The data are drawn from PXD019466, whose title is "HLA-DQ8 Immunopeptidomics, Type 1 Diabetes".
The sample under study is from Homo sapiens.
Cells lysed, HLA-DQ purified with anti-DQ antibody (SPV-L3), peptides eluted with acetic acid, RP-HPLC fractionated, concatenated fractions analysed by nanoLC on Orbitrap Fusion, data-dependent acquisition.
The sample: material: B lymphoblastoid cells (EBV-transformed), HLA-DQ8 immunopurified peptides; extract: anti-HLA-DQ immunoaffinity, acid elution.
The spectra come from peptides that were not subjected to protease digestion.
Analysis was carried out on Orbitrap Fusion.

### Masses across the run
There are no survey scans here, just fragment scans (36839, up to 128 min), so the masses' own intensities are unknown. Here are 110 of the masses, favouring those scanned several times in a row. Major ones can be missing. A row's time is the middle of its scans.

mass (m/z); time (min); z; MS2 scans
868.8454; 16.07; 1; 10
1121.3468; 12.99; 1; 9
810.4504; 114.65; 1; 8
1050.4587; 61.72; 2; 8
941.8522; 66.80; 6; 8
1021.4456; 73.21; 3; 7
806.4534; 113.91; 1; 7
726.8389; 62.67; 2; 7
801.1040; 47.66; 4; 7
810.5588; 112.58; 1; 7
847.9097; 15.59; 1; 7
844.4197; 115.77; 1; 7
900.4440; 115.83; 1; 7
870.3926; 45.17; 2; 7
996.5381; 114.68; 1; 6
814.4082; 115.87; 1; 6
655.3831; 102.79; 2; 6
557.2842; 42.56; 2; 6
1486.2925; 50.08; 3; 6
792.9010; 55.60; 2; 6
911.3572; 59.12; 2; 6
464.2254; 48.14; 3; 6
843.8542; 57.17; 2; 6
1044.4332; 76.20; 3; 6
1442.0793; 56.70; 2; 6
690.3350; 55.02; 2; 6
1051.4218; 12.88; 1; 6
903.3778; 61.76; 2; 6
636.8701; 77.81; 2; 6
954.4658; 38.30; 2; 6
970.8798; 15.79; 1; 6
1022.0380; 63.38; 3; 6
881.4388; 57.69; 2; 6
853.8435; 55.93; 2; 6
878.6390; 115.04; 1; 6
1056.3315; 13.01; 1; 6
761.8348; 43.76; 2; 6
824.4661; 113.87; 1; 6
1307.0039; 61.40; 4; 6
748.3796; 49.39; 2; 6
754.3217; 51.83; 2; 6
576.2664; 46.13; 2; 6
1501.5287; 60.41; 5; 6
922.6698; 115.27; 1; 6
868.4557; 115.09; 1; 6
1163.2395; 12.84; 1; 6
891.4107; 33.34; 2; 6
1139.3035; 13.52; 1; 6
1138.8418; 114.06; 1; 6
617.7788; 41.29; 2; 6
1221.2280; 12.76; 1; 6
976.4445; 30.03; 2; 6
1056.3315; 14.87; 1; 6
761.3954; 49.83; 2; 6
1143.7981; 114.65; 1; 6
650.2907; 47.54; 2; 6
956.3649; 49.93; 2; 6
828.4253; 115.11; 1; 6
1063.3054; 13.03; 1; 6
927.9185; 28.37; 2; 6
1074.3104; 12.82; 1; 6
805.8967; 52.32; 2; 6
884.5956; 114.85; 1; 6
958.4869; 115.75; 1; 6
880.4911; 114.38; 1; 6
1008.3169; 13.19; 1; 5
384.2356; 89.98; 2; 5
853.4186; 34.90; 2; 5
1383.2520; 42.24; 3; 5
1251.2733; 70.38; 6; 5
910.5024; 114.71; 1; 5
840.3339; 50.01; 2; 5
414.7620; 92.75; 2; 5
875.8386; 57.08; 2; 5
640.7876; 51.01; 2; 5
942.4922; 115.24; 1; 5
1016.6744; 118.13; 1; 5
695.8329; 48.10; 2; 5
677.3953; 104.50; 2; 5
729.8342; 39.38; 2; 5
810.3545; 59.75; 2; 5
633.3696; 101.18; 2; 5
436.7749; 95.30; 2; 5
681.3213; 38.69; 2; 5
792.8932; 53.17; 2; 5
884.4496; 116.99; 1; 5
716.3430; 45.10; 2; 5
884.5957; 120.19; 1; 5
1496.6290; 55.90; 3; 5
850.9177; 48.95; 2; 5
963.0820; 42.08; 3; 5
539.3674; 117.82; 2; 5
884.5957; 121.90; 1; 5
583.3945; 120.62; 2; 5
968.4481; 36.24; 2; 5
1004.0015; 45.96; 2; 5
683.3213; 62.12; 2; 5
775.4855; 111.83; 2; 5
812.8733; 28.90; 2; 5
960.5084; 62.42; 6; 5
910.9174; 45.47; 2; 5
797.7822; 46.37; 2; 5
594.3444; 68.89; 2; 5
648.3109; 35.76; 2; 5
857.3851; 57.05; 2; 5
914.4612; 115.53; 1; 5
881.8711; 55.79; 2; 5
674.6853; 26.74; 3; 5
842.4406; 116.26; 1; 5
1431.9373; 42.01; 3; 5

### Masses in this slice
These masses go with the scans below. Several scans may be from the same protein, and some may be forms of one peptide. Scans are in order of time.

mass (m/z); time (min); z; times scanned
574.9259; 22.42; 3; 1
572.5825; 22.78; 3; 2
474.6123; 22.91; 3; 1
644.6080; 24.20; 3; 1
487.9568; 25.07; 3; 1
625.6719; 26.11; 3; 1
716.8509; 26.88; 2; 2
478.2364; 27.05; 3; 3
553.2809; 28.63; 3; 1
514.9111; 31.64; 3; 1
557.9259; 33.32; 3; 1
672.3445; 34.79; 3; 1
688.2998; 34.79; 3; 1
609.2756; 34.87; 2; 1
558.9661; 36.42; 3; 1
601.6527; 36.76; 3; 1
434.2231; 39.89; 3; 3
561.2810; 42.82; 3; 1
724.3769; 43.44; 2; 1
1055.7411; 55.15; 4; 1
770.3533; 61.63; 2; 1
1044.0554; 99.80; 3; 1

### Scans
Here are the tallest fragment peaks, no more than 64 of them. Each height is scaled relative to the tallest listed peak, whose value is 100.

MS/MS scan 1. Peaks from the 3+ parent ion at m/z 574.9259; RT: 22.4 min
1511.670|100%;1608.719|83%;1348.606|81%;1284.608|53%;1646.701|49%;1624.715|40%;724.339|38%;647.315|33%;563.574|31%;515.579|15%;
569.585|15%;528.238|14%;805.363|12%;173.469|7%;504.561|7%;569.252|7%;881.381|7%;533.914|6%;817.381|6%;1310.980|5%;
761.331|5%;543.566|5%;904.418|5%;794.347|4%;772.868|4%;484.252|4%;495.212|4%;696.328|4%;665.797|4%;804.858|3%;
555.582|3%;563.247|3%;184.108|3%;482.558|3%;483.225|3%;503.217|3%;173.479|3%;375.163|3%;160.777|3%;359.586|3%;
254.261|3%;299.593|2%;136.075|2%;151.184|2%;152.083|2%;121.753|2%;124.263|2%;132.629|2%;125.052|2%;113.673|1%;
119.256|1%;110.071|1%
Assigned peaks: imm(H) (110.071), imm(Y) (136.075), a2 (184.108), b3 (375.163), y12 3+ (504.561), parent-NH3 3+ (569.252), y5 (647.315), y11-H2O 2+ (665.797), y13-CH4SO 2+ (772.868), y6 (794.347), y13 2+ (804.858), y7-CH4SO (817.381), y7 (881.381), y8-CH4SO (904.418), y11-CH4SO (1284.608), y11 (1348.606), y12 (1511.670), y13 (1608.719)
Peptide: NPYSRHSSM(ox)PRPDY
Conf.: fairly high, 90%
Alternatives: n/a
From: Mucin-13 (MUC13, Q9H3R2)

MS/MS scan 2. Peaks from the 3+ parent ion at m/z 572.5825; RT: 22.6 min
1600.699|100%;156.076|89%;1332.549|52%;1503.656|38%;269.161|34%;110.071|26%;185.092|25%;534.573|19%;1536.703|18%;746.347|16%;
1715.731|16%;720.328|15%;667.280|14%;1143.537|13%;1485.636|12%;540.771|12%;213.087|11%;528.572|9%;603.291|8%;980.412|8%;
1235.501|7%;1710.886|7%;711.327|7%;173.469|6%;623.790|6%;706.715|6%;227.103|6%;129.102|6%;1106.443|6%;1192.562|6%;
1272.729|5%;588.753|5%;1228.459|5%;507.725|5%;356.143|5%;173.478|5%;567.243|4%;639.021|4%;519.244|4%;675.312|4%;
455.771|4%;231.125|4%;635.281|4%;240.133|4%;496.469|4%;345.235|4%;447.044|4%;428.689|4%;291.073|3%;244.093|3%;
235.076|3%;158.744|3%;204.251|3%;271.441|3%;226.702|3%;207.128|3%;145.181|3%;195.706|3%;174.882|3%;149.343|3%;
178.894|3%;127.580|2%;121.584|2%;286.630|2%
Assigned peaks: imm(H) (110.071), y1 (156.076), a2 (185.092), b2 (213.087), int. PE (227.103), int. SM(ox) (235.076), int. QD (244.093), y2 (269.161), int. PEE (356.143), y5 (675.312), y6 (746.347), y8 (980.412), b11 (1332.549), y12-H2O (1485.636), y12 (1503.656), y13-CH4SO (1536.703), y13 (1600.699), parent (1715.731)
Peptide: DPEEKHSM(ox)AYQDLH
Conf.: high, 99%
Alternatives: n/a
From: Mucin-13 (MUC13, Q9H3R2)

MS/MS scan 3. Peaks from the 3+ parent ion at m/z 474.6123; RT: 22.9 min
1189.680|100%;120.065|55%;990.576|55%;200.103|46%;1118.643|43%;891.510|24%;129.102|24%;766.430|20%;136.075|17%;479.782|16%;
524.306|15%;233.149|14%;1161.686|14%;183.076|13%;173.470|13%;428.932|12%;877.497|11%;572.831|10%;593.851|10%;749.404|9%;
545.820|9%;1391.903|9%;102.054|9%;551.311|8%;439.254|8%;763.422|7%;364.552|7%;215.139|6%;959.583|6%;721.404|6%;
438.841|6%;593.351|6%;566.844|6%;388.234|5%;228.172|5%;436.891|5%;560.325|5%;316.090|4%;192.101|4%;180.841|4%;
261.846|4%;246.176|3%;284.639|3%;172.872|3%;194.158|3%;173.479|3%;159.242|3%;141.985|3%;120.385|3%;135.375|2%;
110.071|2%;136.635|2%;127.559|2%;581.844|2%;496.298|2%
Assigned peaks: y1-H2O (102.054), imm(H) (110.071), y1 (120.065), b2-NH3 (183.076), b2 (200.103), y2-H2O (215.139), int. VK (228.172), y2 (233.149), b9 2+ (439.254), b10-H2O 2+ (479.782), b11 2+ (524.306), b12-NH3 2+ (551.311), b8 (749.404), b9 (877.497), b12 (1118.643), a13 (1161.686), b13 (1189.680)
Peptide: AQVKGHGAKVAAALT
Conf.: high, 98%
Alternatives: n/a
From: Hemoglobin subunit alpha (HBA, P01966, Bos taurus) (or a close relative), a common contaminant

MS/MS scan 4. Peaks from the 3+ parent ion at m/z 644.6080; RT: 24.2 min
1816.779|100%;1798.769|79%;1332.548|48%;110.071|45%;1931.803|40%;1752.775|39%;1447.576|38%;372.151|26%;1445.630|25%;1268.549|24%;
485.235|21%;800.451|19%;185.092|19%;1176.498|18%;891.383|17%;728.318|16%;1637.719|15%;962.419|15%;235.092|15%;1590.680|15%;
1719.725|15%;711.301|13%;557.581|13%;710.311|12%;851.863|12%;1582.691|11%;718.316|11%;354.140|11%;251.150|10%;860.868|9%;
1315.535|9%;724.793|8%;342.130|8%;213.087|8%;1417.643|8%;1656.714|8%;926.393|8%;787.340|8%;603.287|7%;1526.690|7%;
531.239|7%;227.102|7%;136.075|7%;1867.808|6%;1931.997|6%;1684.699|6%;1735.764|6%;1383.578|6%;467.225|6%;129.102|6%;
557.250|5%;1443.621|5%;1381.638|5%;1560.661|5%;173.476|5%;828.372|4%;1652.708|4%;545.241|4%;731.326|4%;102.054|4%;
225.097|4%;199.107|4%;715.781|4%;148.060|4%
Against scan 2, the neutral mass is about 216.08 Da heavier. Recurring here: scan 2's b2 and b11. Shifted by that mass: that scan's y1 to 372.151 (y3 here), y2 to 485.235 (y4 here), y5 to 891.383 (y7 here), y6 to 962.419 (y8 here), y12 to 1719.725 (y14 here).
Assigned peaks: imm(E) (102.054), imm(H) (110.071), imm(Y) (136.075), y1 (148.060), a2 (185.092), int. PE-CO (199.107), b2 (213.087), int. HS (225.097), int. PE (227.102), y2 (235.092), int. LH (251.150), b3 (342.130), y3-H2O (354.140), y3 (372.151), y4-H2O (467.225), y4 (485.235), y6-H2O (710.311), b12-NH3 2+ (715.781), b6-H2O (718.316), y6 (728.318), y12 2+ (731.326), y7 (891.383), y8 (962.419), b11-CH4SO (1268.549), b11-NH3 (1315.535), b11 (1332.548), b12-CH4SO (1383.578), y12-H2O (1443.621), b12 (1447.576), y13-CH4SO (1526.690), b13 (1560.661), y13 (1590.680), y14 (1719.725), y15-CH4SO (1752.775), y15-H2O (1798.769), y15 (1816.779), parent (1931.803)
Peptide: DPEEKHSM(ox)AYQDLHSE
Conf.: high, 99%
Alternatives: n/a
From: Mucin-13 (MUC13, Q9H3R2)

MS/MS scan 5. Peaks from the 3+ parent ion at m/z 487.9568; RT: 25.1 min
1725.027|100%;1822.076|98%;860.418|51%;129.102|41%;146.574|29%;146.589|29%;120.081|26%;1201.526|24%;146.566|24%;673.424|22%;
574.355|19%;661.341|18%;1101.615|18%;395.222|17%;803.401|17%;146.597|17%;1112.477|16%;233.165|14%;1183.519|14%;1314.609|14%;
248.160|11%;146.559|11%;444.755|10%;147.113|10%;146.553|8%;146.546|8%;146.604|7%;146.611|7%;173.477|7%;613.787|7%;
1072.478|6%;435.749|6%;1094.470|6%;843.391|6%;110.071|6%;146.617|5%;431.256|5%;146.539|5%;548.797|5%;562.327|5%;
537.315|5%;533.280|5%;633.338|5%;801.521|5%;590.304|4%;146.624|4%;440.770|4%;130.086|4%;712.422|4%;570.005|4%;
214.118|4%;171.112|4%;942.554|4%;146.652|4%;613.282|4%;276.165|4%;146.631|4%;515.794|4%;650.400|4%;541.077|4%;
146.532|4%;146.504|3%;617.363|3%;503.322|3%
Assigned peaks: imm(H) (110.071), y1-H2O (129.102), y1-NH3 (130.086), y1 (147.113), y2 (248.160), b8 2+ (395.222), b9-H2O 2+ (435.749), b9 2+ (444.755), y5 (503.322), b11 2+ (515.794), b5 (533.280), y12 2+ (562.327), y6 (574.355), b6 (590.304), b7 (661.341), y7 (673.424), y8 (801.521), b12 (1101.615)
Peptide: (pyro)-QVKGHGAKVAAALTK
Conf.: high, 99%
Alternatives: n/a
From: Hemoglobin subunit alpha (HBA, P01966, Bos taurus) (or a close relative), a common contaminant

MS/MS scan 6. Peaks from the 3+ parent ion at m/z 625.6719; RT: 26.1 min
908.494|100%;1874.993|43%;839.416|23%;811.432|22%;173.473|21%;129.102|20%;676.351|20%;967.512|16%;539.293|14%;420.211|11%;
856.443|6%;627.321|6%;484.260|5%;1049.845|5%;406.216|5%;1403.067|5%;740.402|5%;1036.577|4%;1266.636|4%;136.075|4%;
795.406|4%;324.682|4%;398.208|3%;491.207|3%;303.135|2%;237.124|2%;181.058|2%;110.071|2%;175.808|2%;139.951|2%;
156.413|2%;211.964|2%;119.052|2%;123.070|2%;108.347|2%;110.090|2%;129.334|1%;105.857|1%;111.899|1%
Assigned peaks: imm(H) (110.071), imm(Y) (136.075), b7 2+ (420.211), b8 2+ (484.260), b5 (539.293), y5 (627.321), b6 (676.351), y6 (740.402), b7 (839.416), y8 (908.494), b8 (967.512), parent (1874.993)
Peptide: LPRGDHYKPAISHRDL
Conf.: fairly high, 90%
Alternatives: n/a
From: Bone morphogenetic protein receptor type-2 (BMPR2, Q13873)

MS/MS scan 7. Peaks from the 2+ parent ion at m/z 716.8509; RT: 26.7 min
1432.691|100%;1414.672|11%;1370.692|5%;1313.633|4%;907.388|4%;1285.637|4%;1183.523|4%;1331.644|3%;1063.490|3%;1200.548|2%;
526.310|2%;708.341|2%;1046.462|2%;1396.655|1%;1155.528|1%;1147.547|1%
Assigned peaks: y4 (526.310), parent-NH3 2+ (708.341), b9 (907.388), b10-NH3 (1046.462), b10 (1063.490), y11 (1147.547), b11-NH3 (1183.523), b11 (1200.548), y12-H2O (1285.637), b12 (1313.633), parent (1432.691)
Peptide: (ac)-SRGSSAGFDRHIT
Conf.: fairly high, 90%
Alternatives: n/a
From: Proteasome subunit alpha type-6 (PSMA6, P60900)

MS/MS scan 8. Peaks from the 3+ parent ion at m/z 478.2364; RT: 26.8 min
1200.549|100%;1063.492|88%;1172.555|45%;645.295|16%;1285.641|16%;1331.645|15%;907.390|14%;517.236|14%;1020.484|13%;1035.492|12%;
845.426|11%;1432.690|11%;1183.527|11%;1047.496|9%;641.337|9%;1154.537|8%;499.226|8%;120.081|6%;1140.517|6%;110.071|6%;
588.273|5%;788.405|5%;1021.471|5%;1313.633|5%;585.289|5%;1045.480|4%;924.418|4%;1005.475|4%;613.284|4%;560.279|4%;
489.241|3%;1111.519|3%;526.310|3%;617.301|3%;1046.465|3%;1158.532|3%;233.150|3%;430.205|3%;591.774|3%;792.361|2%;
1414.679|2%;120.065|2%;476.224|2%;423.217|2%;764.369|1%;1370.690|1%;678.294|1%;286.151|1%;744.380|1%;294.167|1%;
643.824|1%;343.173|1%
The same neutral mass as scan 7, at another charge and at about the same time. Shared peaks include that scan's b9, b10, b11, b12 and y4.
Assigned peaks: imm(H) (110.071), y1 (120.065), imm(F) (120.081), y2 (233.150), b2 (286.151), int. RH (294.167), b3 (343.173), y7 2+ (423.217), b4 (430.205), int. GFDR (476.224), a5 (489.241), b5-H2O (499.226), b5 (517.236), y4 (526.310), a6 (560.279), b6 (588.273), b11-H2O 2+ (591.774), a7 (617.301), y5 (641.337), b7 (645.295), a8 (764.369), y6 (788.405), b8 (792.361), y7 (845.426), b9 (907.390), a10 (1035.492), b10-H2O (1045.480), b10-NH3 (1046.465), b10 (1063.492), a11 (1172.555), b11-NH3 (1183.527), b11 (1200.549), y12-H2O (1285.641), b12 (1313.633), parent (1432.690)
Peptide: (ac)-SRGSSAGFDRHIT
Conf.: high, 99%
Alternatives: n/a
From: Proteasome subunit alpha type-6 (PSMA6, P60900)

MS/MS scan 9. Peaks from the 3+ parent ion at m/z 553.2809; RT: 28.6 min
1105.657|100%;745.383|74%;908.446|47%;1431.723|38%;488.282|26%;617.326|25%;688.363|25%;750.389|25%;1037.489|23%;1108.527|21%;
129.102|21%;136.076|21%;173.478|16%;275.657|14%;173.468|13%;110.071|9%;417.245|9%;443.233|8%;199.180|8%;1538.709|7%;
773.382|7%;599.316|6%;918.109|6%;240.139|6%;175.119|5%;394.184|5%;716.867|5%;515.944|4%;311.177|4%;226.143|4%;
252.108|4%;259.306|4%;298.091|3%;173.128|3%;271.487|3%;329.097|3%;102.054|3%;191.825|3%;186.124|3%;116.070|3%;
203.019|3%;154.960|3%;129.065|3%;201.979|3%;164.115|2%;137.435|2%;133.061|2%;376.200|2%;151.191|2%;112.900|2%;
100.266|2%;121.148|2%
Assigned peaks: imm(E) (102.054), imm(H) (110.071), int. GA (129.065), imm(Y) (136.076), y1 (175.119), b5 2+ (240.139), int. GGH (252.108), b6 2+ (275.657), b7 2+ (311.177), y3 (417.245), y4 (488.282), y5-H2O (599.316), y5 (617.326), y6 (688.363), y7 (745.383), b8 (750.389), y8 (908.446), y9 (1037.489), y10 (1108.527)
Peptide: KVGGHAAEYGAEALER
Conf.: high, 99%
Alternatives: n/a
From: Hemoglobin subunit alpha (HBA, P01966, Bos taurus) (or a close relative), a common contaminant

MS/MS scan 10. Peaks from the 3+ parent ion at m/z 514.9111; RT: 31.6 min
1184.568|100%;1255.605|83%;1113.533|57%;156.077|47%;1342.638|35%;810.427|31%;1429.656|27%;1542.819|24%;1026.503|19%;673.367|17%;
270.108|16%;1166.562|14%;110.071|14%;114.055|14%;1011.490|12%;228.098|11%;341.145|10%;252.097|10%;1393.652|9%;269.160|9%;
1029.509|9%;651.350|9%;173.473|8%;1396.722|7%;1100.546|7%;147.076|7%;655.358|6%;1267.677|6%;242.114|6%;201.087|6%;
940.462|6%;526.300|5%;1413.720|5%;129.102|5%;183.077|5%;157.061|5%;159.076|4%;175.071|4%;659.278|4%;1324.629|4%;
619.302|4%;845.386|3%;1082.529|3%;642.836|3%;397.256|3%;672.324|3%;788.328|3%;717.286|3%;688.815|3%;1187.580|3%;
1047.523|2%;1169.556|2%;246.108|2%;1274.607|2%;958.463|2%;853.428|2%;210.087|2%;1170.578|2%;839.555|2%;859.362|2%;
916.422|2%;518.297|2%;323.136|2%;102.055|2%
Assigned peaks: imm(E) (102.055), imm(H) (110.071), b1 (114.055), int. SS-CO (147.076), y1 (156.077), int. SS-H2O (157.061), int. SA (159.076), int. SS (175.071), b2-H2O (183.077), b2 (201.087), int. SSA-H2O (228.098), int. SSA (246.108), y2 (269.160), b3-H2O (270.108), b4-H2O (341.145), y3 (397.256), int. FEKL (518.297), y4 (526.300), y11-H2O 2+ (619.302), y5-H2O (655.358), y5 (673.367), y6 (810.427), y8 (1026.503), y9 (1113.533), y10-H2O (1166.562), y10 (1184.568), y11 (1255.605), y12-H2O (1324.629), y12 (1342.638)
Peptide: (ac)-ASSAASSEHFEKLH
Conf.: high, 99%
Alternatives: n/a
From: Vesicle transport through interaction with t-SNAREs homolog 1B (VTI1B, Q9UEU0)

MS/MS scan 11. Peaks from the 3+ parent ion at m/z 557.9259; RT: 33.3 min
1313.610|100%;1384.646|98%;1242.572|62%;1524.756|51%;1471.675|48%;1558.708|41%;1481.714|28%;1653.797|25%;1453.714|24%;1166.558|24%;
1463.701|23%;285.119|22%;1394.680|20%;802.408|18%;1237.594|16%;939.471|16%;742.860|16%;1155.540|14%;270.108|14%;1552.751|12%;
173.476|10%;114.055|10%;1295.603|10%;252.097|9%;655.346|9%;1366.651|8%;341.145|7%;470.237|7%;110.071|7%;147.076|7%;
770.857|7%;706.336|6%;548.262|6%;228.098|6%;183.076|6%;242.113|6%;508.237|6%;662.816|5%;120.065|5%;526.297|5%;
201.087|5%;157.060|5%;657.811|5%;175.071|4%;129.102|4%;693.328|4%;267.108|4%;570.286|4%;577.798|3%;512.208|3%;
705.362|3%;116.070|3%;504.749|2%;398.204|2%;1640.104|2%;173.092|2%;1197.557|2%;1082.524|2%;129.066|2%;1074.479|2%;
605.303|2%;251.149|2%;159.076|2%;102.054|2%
Against scan 10, the neutral mass is about 129.04 Da heavier. Shared peaks include that scan's b1 and b2. Moved by the same mass: that scan's y1 to 285.119 (y2 here), y2 to 398.204 (y3 here), y3 to 526.297 (y4 here), y4 to 655.346 (y5 here), y5 to 802.408 (y6 here).
Assigned peaks: imm(E) (102.054), imm(H) (110.071), b1 (114.055), int. SS-CO (147.076), int. SS-H2O (157.060), int. SA (159.076), a2 (173.092), int. SS (175.071), b2-H2O (183.076), b2 (201.087), int. LH (251.149), y2-H2O (267.108), b3-H2O (270.108), y2 (285.119), b4-H2O (341.145), y3 (398.204), y7 2+ (470.237), y4 (526.297), y5 (655.346), y14-H2O 2+ (770.857), y6 (802.408), y7 (939.471), y9 (1155.540), y10 (1242.572), y11-H2O (1295.603), y11 (1313.610), y12 (1384.646), y13 (1471.675), y14 (1558.708)
Peptide: (ac)-ASSAASSEHFEKLHE
Conf.: high, 99%
Alternatives: n/a
From: Vesicle transport through interaction with t-SNAREs homolog 1B (VTI1B, Q9UEU0)

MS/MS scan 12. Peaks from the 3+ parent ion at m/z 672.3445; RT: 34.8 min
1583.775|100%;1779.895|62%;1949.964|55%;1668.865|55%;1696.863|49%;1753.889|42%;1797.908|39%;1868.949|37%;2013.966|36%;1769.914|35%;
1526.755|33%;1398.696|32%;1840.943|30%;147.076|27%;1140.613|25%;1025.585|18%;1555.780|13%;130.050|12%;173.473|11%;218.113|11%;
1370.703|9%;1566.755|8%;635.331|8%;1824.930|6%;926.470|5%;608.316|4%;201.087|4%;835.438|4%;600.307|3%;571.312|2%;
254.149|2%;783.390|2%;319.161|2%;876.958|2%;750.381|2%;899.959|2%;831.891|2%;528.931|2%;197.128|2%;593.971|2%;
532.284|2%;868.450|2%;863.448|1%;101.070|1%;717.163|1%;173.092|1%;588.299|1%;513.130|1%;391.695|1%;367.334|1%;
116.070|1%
Assigned peaks: imm(Q) (101.070), y1-NH3 (130.050), y1 (147.076), int. TA (173.092), y2-NH3 (201.087), y2 (218.113), y3 (319.161), b11 2+ (635.331), b14-H2O 2+ (783.390), b17-NH3 2+ (926.470), b9 (1025.585), b10 (1140.613), a12 (1370.703), b12 (1398.696), b13 (1526.755), a14 (1555.780), b14-NH3 (1566.755), b14 (1583.775), a15 (1668.865), b15 (1696.863), a16 (1769.914), b16-H2O (1779.895), b16 (1797.908), a17 (1840.943), b17 (1868.949)
Peptide: LRRVLSGQDDEEQGLTAQ
Conf.: high, 99%
Alternatives: n/a
From: Vesicle transport protein SFT2A (SFT2D1, Q8WV19)

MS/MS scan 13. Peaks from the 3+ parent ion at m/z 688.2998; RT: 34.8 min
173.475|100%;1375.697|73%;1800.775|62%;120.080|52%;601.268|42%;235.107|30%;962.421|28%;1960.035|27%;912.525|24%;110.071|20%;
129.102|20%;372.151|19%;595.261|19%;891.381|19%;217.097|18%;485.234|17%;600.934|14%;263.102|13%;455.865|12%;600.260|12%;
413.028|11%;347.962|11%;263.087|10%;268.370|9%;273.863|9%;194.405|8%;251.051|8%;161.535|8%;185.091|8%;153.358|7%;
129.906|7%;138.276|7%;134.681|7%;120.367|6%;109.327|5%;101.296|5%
Against scan 4, the neutral mass is about 131.08 Da heavier. Shared peaks include scan 4's y3, y4, y7 and y8.
Assigned peaks: imm(H) (110.071), imm(F) (120.080), a2 (235.107), b2 (263.102), y3 (372.151), y4 (485.234), y5 (600.260), y15 3+ (600.934), y7 (891.381), y8 (962.421), y15 (1800.775)
Peptide: FDPEEKHSMAYQDLHSE
Conf.: fairly high, 90%
Alternatives: n/a
From: Mucin-13 (MUC13, Q9H3R2)

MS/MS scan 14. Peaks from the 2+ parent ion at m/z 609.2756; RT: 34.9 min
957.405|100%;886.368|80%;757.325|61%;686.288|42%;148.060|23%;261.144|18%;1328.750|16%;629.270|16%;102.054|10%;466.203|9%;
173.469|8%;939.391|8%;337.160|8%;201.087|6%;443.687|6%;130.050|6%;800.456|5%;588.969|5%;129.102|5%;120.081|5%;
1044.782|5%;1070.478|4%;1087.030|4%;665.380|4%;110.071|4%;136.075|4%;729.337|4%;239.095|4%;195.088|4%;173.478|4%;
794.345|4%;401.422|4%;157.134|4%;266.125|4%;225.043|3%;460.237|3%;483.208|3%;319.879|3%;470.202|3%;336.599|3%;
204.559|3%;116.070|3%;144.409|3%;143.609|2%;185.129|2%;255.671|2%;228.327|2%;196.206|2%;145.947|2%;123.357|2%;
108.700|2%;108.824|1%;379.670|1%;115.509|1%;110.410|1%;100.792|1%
Assigned peaks: imm(E) (102.054), imm(H) (110.071), y1-H2O (130.050), imm(Y) (136.075), y1 (148.060), int. AL-CO (157.134), int. AL (185.129), b2 (195.088), int. AE (201.087), y2 (261.144), b3 (266.125), b4 (337.160), b9 2+ (443.687), b5 (466.203), b10-H2O 2+ (470.202), b6 (629.270), b7 (686.288), b8 (757.325), b9 (886.368), b10-H2O (939.391), b10 (957.405)
Peptide: GHAAEYGAEALE
Conf.: high, 99%
Alternatives: n/a
From: Hemoglobin subunit alpha (HBA, P01966, Bos taurus) (or a close relative), a common contaminant

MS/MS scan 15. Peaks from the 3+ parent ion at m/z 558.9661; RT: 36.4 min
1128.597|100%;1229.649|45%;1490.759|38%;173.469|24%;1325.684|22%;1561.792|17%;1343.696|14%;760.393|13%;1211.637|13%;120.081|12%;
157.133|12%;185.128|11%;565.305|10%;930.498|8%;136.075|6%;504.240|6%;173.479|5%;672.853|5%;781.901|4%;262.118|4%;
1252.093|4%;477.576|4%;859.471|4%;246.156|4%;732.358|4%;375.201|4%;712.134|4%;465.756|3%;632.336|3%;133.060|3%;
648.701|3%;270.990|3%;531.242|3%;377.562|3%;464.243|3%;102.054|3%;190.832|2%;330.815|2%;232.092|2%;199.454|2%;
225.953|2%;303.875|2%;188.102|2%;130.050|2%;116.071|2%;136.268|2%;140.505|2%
Assigned peaks: imm(E) (102.054), imm(F) (120.081), a2 (157.133), b2 (185.128), y3 2+ (188.102), y2 (246.156), int. FN (262.118), y3 (375.201), y8 2+ (465.756), y4 (504.240), y5 (632.336), y6 (760.393), y8 (930.498), y10 (1128.597), y11-H2O (1211.637), y11 (1229.649), y12-H2O (1325.684), y12 (1343.696), y13 (1490.759), y14 (1561.792)
Peptide: IAFNTPTAVQKEEAR
Conf.: high, 99%
Alternatives: n/a
From: Integral membrane protein 2A (ITM2A, O43736)

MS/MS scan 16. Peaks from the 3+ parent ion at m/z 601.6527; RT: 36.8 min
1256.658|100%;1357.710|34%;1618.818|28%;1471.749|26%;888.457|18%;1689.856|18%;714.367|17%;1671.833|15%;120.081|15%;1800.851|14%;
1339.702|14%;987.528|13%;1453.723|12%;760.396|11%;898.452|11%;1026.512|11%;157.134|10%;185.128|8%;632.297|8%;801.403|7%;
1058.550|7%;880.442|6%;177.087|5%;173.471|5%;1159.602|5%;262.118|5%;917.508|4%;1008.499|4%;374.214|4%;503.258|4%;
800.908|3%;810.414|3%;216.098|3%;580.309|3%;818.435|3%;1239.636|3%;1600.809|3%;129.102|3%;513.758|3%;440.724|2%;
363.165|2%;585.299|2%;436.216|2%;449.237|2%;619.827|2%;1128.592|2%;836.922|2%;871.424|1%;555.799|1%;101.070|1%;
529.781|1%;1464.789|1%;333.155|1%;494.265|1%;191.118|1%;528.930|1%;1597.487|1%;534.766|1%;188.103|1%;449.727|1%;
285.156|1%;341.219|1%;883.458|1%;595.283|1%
Against scan 15, the neutral mass is about 128.06 Da heavier. Recurring here: that scan's b2. Shifted by that mass: scan 15's y2 to 374.214 (y3 here), y3 to 503.258 (y4 here), y4 to 632.297 (y5 here), y5 to 760.396 (y6 here), y6 to 888.457 (y7 here).
Assigned peaks: imm(Q) (101.070), imm(F) (120.081), a2 (157.134), b2 (185.128), int. NT-CO (188.103), int. NT (216.098), int. FN (262.118), int. AFN (333.155), int. FNT (363.165), y3 (374.214), y7-NH3 2+ (436.216), y8 2+ (494.265), y4 (503.258), y9 2+ (529.781), y10 2+ (580.309), y11-H2O 2+ (619.827), y5 (632.297), y6 (760.396), y14-H2O 2+ (800.908), y14-NH3 2+ (801.403), y15-NH3 2+ (836.922), y7-NH3 (871.424), y7 (888.457), y8 (987.528), y9 (1058.550), y10 (1159.602), y11-NH3 (1239.636), y11 (1256.658), y12-H2O (1339.702), y12 (1357.710), y13-H2O (1453.723), y13 (1471.749), y14-H2O (1600.809), y14 (1618.818), y15-H2O (1671.833), y15 (1689.856)
Peptide: IAFNTPTAVQKEEARQ
Conf.: high, 99%
Alternatives: n/a
From: Integral membrane protein 2A (ITM2A, O43736)

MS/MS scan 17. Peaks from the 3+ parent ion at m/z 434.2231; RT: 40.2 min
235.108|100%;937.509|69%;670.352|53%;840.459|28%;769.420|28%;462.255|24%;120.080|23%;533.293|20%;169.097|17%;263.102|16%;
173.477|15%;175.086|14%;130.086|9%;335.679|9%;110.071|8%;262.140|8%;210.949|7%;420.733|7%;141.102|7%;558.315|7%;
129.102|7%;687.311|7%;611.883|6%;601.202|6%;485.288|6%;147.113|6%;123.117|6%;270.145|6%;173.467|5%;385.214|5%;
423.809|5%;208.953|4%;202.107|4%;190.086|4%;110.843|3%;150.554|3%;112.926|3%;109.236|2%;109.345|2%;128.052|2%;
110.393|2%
Assigned peaks: imm(H) (110.071), imm(F) (120.080), y1-H2O (129.102), y1-NH3 (130.086), int. PA-CO (141.102), y1 (147.113), int. PA (169.097), a2 (235.108), y2 (262.140), b2 (263.102), int. TPA (270.145), y6 2+ (335.679), y7 2+ (385.214), y8 2+ (420.733), y4 (462.255), y5 (533.293), y6 (670.352), y7 (769.420), y8 (840.459), y9 (937.509)
Peptide: DFTPAVHASLDK
Conf.: high, 99%
Alternatives: n/a
From: Hemoglobin subunit alpha (HBA, P01966, Bos taurus) (or a close relative), a common contaminant

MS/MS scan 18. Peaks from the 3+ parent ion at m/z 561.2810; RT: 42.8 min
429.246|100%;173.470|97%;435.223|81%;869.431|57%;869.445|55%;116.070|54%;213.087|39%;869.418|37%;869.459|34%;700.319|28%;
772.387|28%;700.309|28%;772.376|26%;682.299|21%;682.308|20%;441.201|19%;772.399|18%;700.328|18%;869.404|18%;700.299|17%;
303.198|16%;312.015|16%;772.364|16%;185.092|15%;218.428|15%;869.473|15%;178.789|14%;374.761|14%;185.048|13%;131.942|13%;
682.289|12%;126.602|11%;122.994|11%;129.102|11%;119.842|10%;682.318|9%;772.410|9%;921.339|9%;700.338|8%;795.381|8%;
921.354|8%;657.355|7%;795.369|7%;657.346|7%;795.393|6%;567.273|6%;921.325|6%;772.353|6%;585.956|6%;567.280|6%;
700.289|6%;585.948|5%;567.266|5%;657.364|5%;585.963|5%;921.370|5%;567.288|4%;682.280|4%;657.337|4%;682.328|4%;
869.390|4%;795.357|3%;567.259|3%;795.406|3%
Assigned peaks: y1-H2O (129.102), a2 (185.092), b2 (213.087), y4 (429.246), y8 2+ (435.223), int. PDID (441.201), y6 (657.355), b6-H2O (682.308), b6 (700.319), y7 (772.387), b7-H2O (795.393), y8 (869.431)
Peptide: DPEKETIPDIDPNAK
Conf.: fairly high, 90%
Alternatives: n/a
From: Coatomer subunit alpha (COPA, P53621)

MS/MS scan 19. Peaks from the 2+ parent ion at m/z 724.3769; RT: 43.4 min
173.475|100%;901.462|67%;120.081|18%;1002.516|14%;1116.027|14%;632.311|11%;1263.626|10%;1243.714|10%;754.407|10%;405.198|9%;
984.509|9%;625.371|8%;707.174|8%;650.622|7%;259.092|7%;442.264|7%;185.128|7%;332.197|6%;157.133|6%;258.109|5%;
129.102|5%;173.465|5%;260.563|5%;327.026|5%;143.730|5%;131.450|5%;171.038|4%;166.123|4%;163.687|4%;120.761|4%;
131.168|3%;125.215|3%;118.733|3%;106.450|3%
Relative to scan 15, the neutral mass is about 227.14 Da lighter. Shared peaks include that scan's b2. Shifted by that mass: scan 15's y5 to 405.198 (y3 here), y10 to 901.462 (y8 here), y11 to 1002.516 (y9 here), y13 to 1263.626 (y11 here).
Assigned peaks: imm(F) (120.081), a2 (157.133), b2 (185.128), y2-H2O (259.092), b3 (332.197), y3 (405.198), int. PTAVQK (625.371), y11 2+ (632.311), y8 (901.462), y9 (1002.516), y11 (1263.626)
Peptide: IAFNTPTAVQKEE
Conf.: fairly high, 90%
Alternatives: n/a
From: Integral membrane protein 2A (ITM2A, O43736)

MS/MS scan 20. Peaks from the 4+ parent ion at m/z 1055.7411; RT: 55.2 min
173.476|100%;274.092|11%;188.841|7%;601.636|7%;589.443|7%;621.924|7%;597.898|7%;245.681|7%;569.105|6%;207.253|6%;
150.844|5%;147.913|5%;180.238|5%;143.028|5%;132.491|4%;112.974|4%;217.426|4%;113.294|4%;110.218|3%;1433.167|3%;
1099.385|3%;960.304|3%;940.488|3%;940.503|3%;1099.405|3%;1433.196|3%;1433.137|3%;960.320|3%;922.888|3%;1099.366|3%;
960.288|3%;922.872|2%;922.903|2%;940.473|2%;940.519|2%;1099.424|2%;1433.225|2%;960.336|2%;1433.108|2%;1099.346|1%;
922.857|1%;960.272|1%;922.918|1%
Assigned peaks: no assignments
Peptide: not identified

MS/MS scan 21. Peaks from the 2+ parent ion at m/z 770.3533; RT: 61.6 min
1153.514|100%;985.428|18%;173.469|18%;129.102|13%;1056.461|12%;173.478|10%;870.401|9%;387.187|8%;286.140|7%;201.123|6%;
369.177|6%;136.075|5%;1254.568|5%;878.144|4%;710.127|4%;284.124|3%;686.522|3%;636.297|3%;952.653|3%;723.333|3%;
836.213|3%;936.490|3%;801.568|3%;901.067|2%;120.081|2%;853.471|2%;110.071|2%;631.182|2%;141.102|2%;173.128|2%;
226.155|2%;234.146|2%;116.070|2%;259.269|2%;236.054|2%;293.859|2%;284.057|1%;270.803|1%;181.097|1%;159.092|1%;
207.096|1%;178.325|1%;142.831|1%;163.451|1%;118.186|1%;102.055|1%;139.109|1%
Assigned peaks: imm(E) (102.055), y1 (116.070), b3 (286.140), b4-H2O (369.177), b4 (387.187), b11 (1153.514), y12 (1254.568)
Peptide: GDLTTNPDPQNAAEP
Conf.: low, 60%
Alternatives: anything else (low, 40%)
From: Cyclic nucleotide-gated channel beta-3 (CNGB3, Q9NQW8), if the peptide is right

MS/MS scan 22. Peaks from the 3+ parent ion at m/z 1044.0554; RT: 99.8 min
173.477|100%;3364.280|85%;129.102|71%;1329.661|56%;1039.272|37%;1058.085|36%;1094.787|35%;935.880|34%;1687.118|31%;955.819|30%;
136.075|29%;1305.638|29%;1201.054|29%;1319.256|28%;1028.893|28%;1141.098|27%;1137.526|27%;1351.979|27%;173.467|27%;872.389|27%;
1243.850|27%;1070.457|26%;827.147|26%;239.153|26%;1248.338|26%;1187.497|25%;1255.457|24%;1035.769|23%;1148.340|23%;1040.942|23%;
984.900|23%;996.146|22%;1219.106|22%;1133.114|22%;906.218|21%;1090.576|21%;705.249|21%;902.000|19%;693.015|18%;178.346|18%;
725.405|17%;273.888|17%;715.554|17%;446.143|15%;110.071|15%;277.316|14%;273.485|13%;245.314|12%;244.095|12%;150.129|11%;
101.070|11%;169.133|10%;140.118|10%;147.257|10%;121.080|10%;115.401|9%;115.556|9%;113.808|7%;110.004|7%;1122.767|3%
Assigned peaks: no assignments
Peptide: not identified

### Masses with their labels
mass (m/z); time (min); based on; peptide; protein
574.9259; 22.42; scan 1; NPYSRHSSM(ox)PRPDY; MUC13
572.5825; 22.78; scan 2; DPEEKHSM(ox)AYQDLH; MUC13
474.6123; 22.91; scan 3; AQVKGHGAKVAAALT; HBA of Bos taurus (or a close relative), a contaminant
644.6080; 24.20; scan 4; DPEEKHSM(ox)AYQDLHSE; MUC13
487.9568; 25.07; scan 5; (pyro)-QVKGHGAKVAAALTK; HBA of Bos taurus (or a close relative), a contaminant
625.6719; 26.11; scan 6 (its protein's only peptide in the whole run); LPRGDHYKPAISHRDL; BMPR2 (rests on one peptide)
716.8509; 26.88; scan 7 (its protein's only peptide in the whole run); (ac)-SRGSSAGFDRHIT; PSMA6 (rests on one peptide)
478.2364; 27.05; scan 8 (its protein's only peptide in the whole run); (ac)-SRGSSAGFDRHIT; PSMA6 (rests on one peptide)
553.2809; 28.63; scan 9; KVGGHAAEYGAEALER; HBA of Bos taurus (or a close relative), a contaminant
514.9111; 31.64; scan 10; (ac)-ASSAASSEHFEKLH; VTI1B
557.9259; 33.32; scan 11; (ac)-ASSAASSEHFEKLHE; VTI1B
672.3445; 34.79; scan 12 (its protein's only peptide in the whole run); LRRVLSGQDDEEQGLTAQ; SFT2D1 (rests on one peptide)
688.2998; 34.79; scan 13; FDPEEKHSMAYQDLHSE; MUC13
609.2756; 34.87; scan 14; GHAAEYGAEALE; HBA of Bos taurus (or a close relative), a contaminant
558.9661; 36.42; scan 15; IAFNTPTAVQKEEAR; ITM2A
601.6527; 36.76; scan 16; IAFNTPTAVQKEEARQ; ITM2A
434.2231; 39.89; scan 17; DFTPAVHASLDK; HBA of Bos taurus (or a close relative), a contaminant
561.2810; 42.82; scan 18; DPEKETIPDIDPNAK; COPA
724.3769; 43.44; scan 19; IAFNTPTAVQKEE; ITM2A
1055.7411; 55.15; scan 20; not assigned; -
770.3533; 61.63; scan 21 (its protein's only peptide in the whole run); GDLTTNPDPQNAAEP (uncertain); CNGB3, if the peptide is right (rests on one peptide)
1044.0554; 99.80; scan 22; not assigned; -

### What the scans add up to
- Scans 1, 2, 4 and 13: 4 peptides of Mucin-13 (MUC13, Q9H3R2). These scans cover residues 228-244 and 499-512 of its 512 residues.
- Scans 3, 5, 9, 14 and 17: 5 peptides of Hemoglobin subunit alpha (HBA, P01966, Bos taurus), a common contaminant. These scans cover residues 17-32, 54-69 and 117-128 of its 142 residues.
- Scans 10 and 11: 2 peptides of Vesicle transport through interaction with t-SNAREs homolog 1B (VTI1B, Q9UEU0). These scans cover residues 2-16 of its 232 residues.
- Scans 15, 16 and 19: 3 peptides of Integral membrane protein 2A (ITM2A, O43736). These scans cover residues 4-19 of its 263 residues.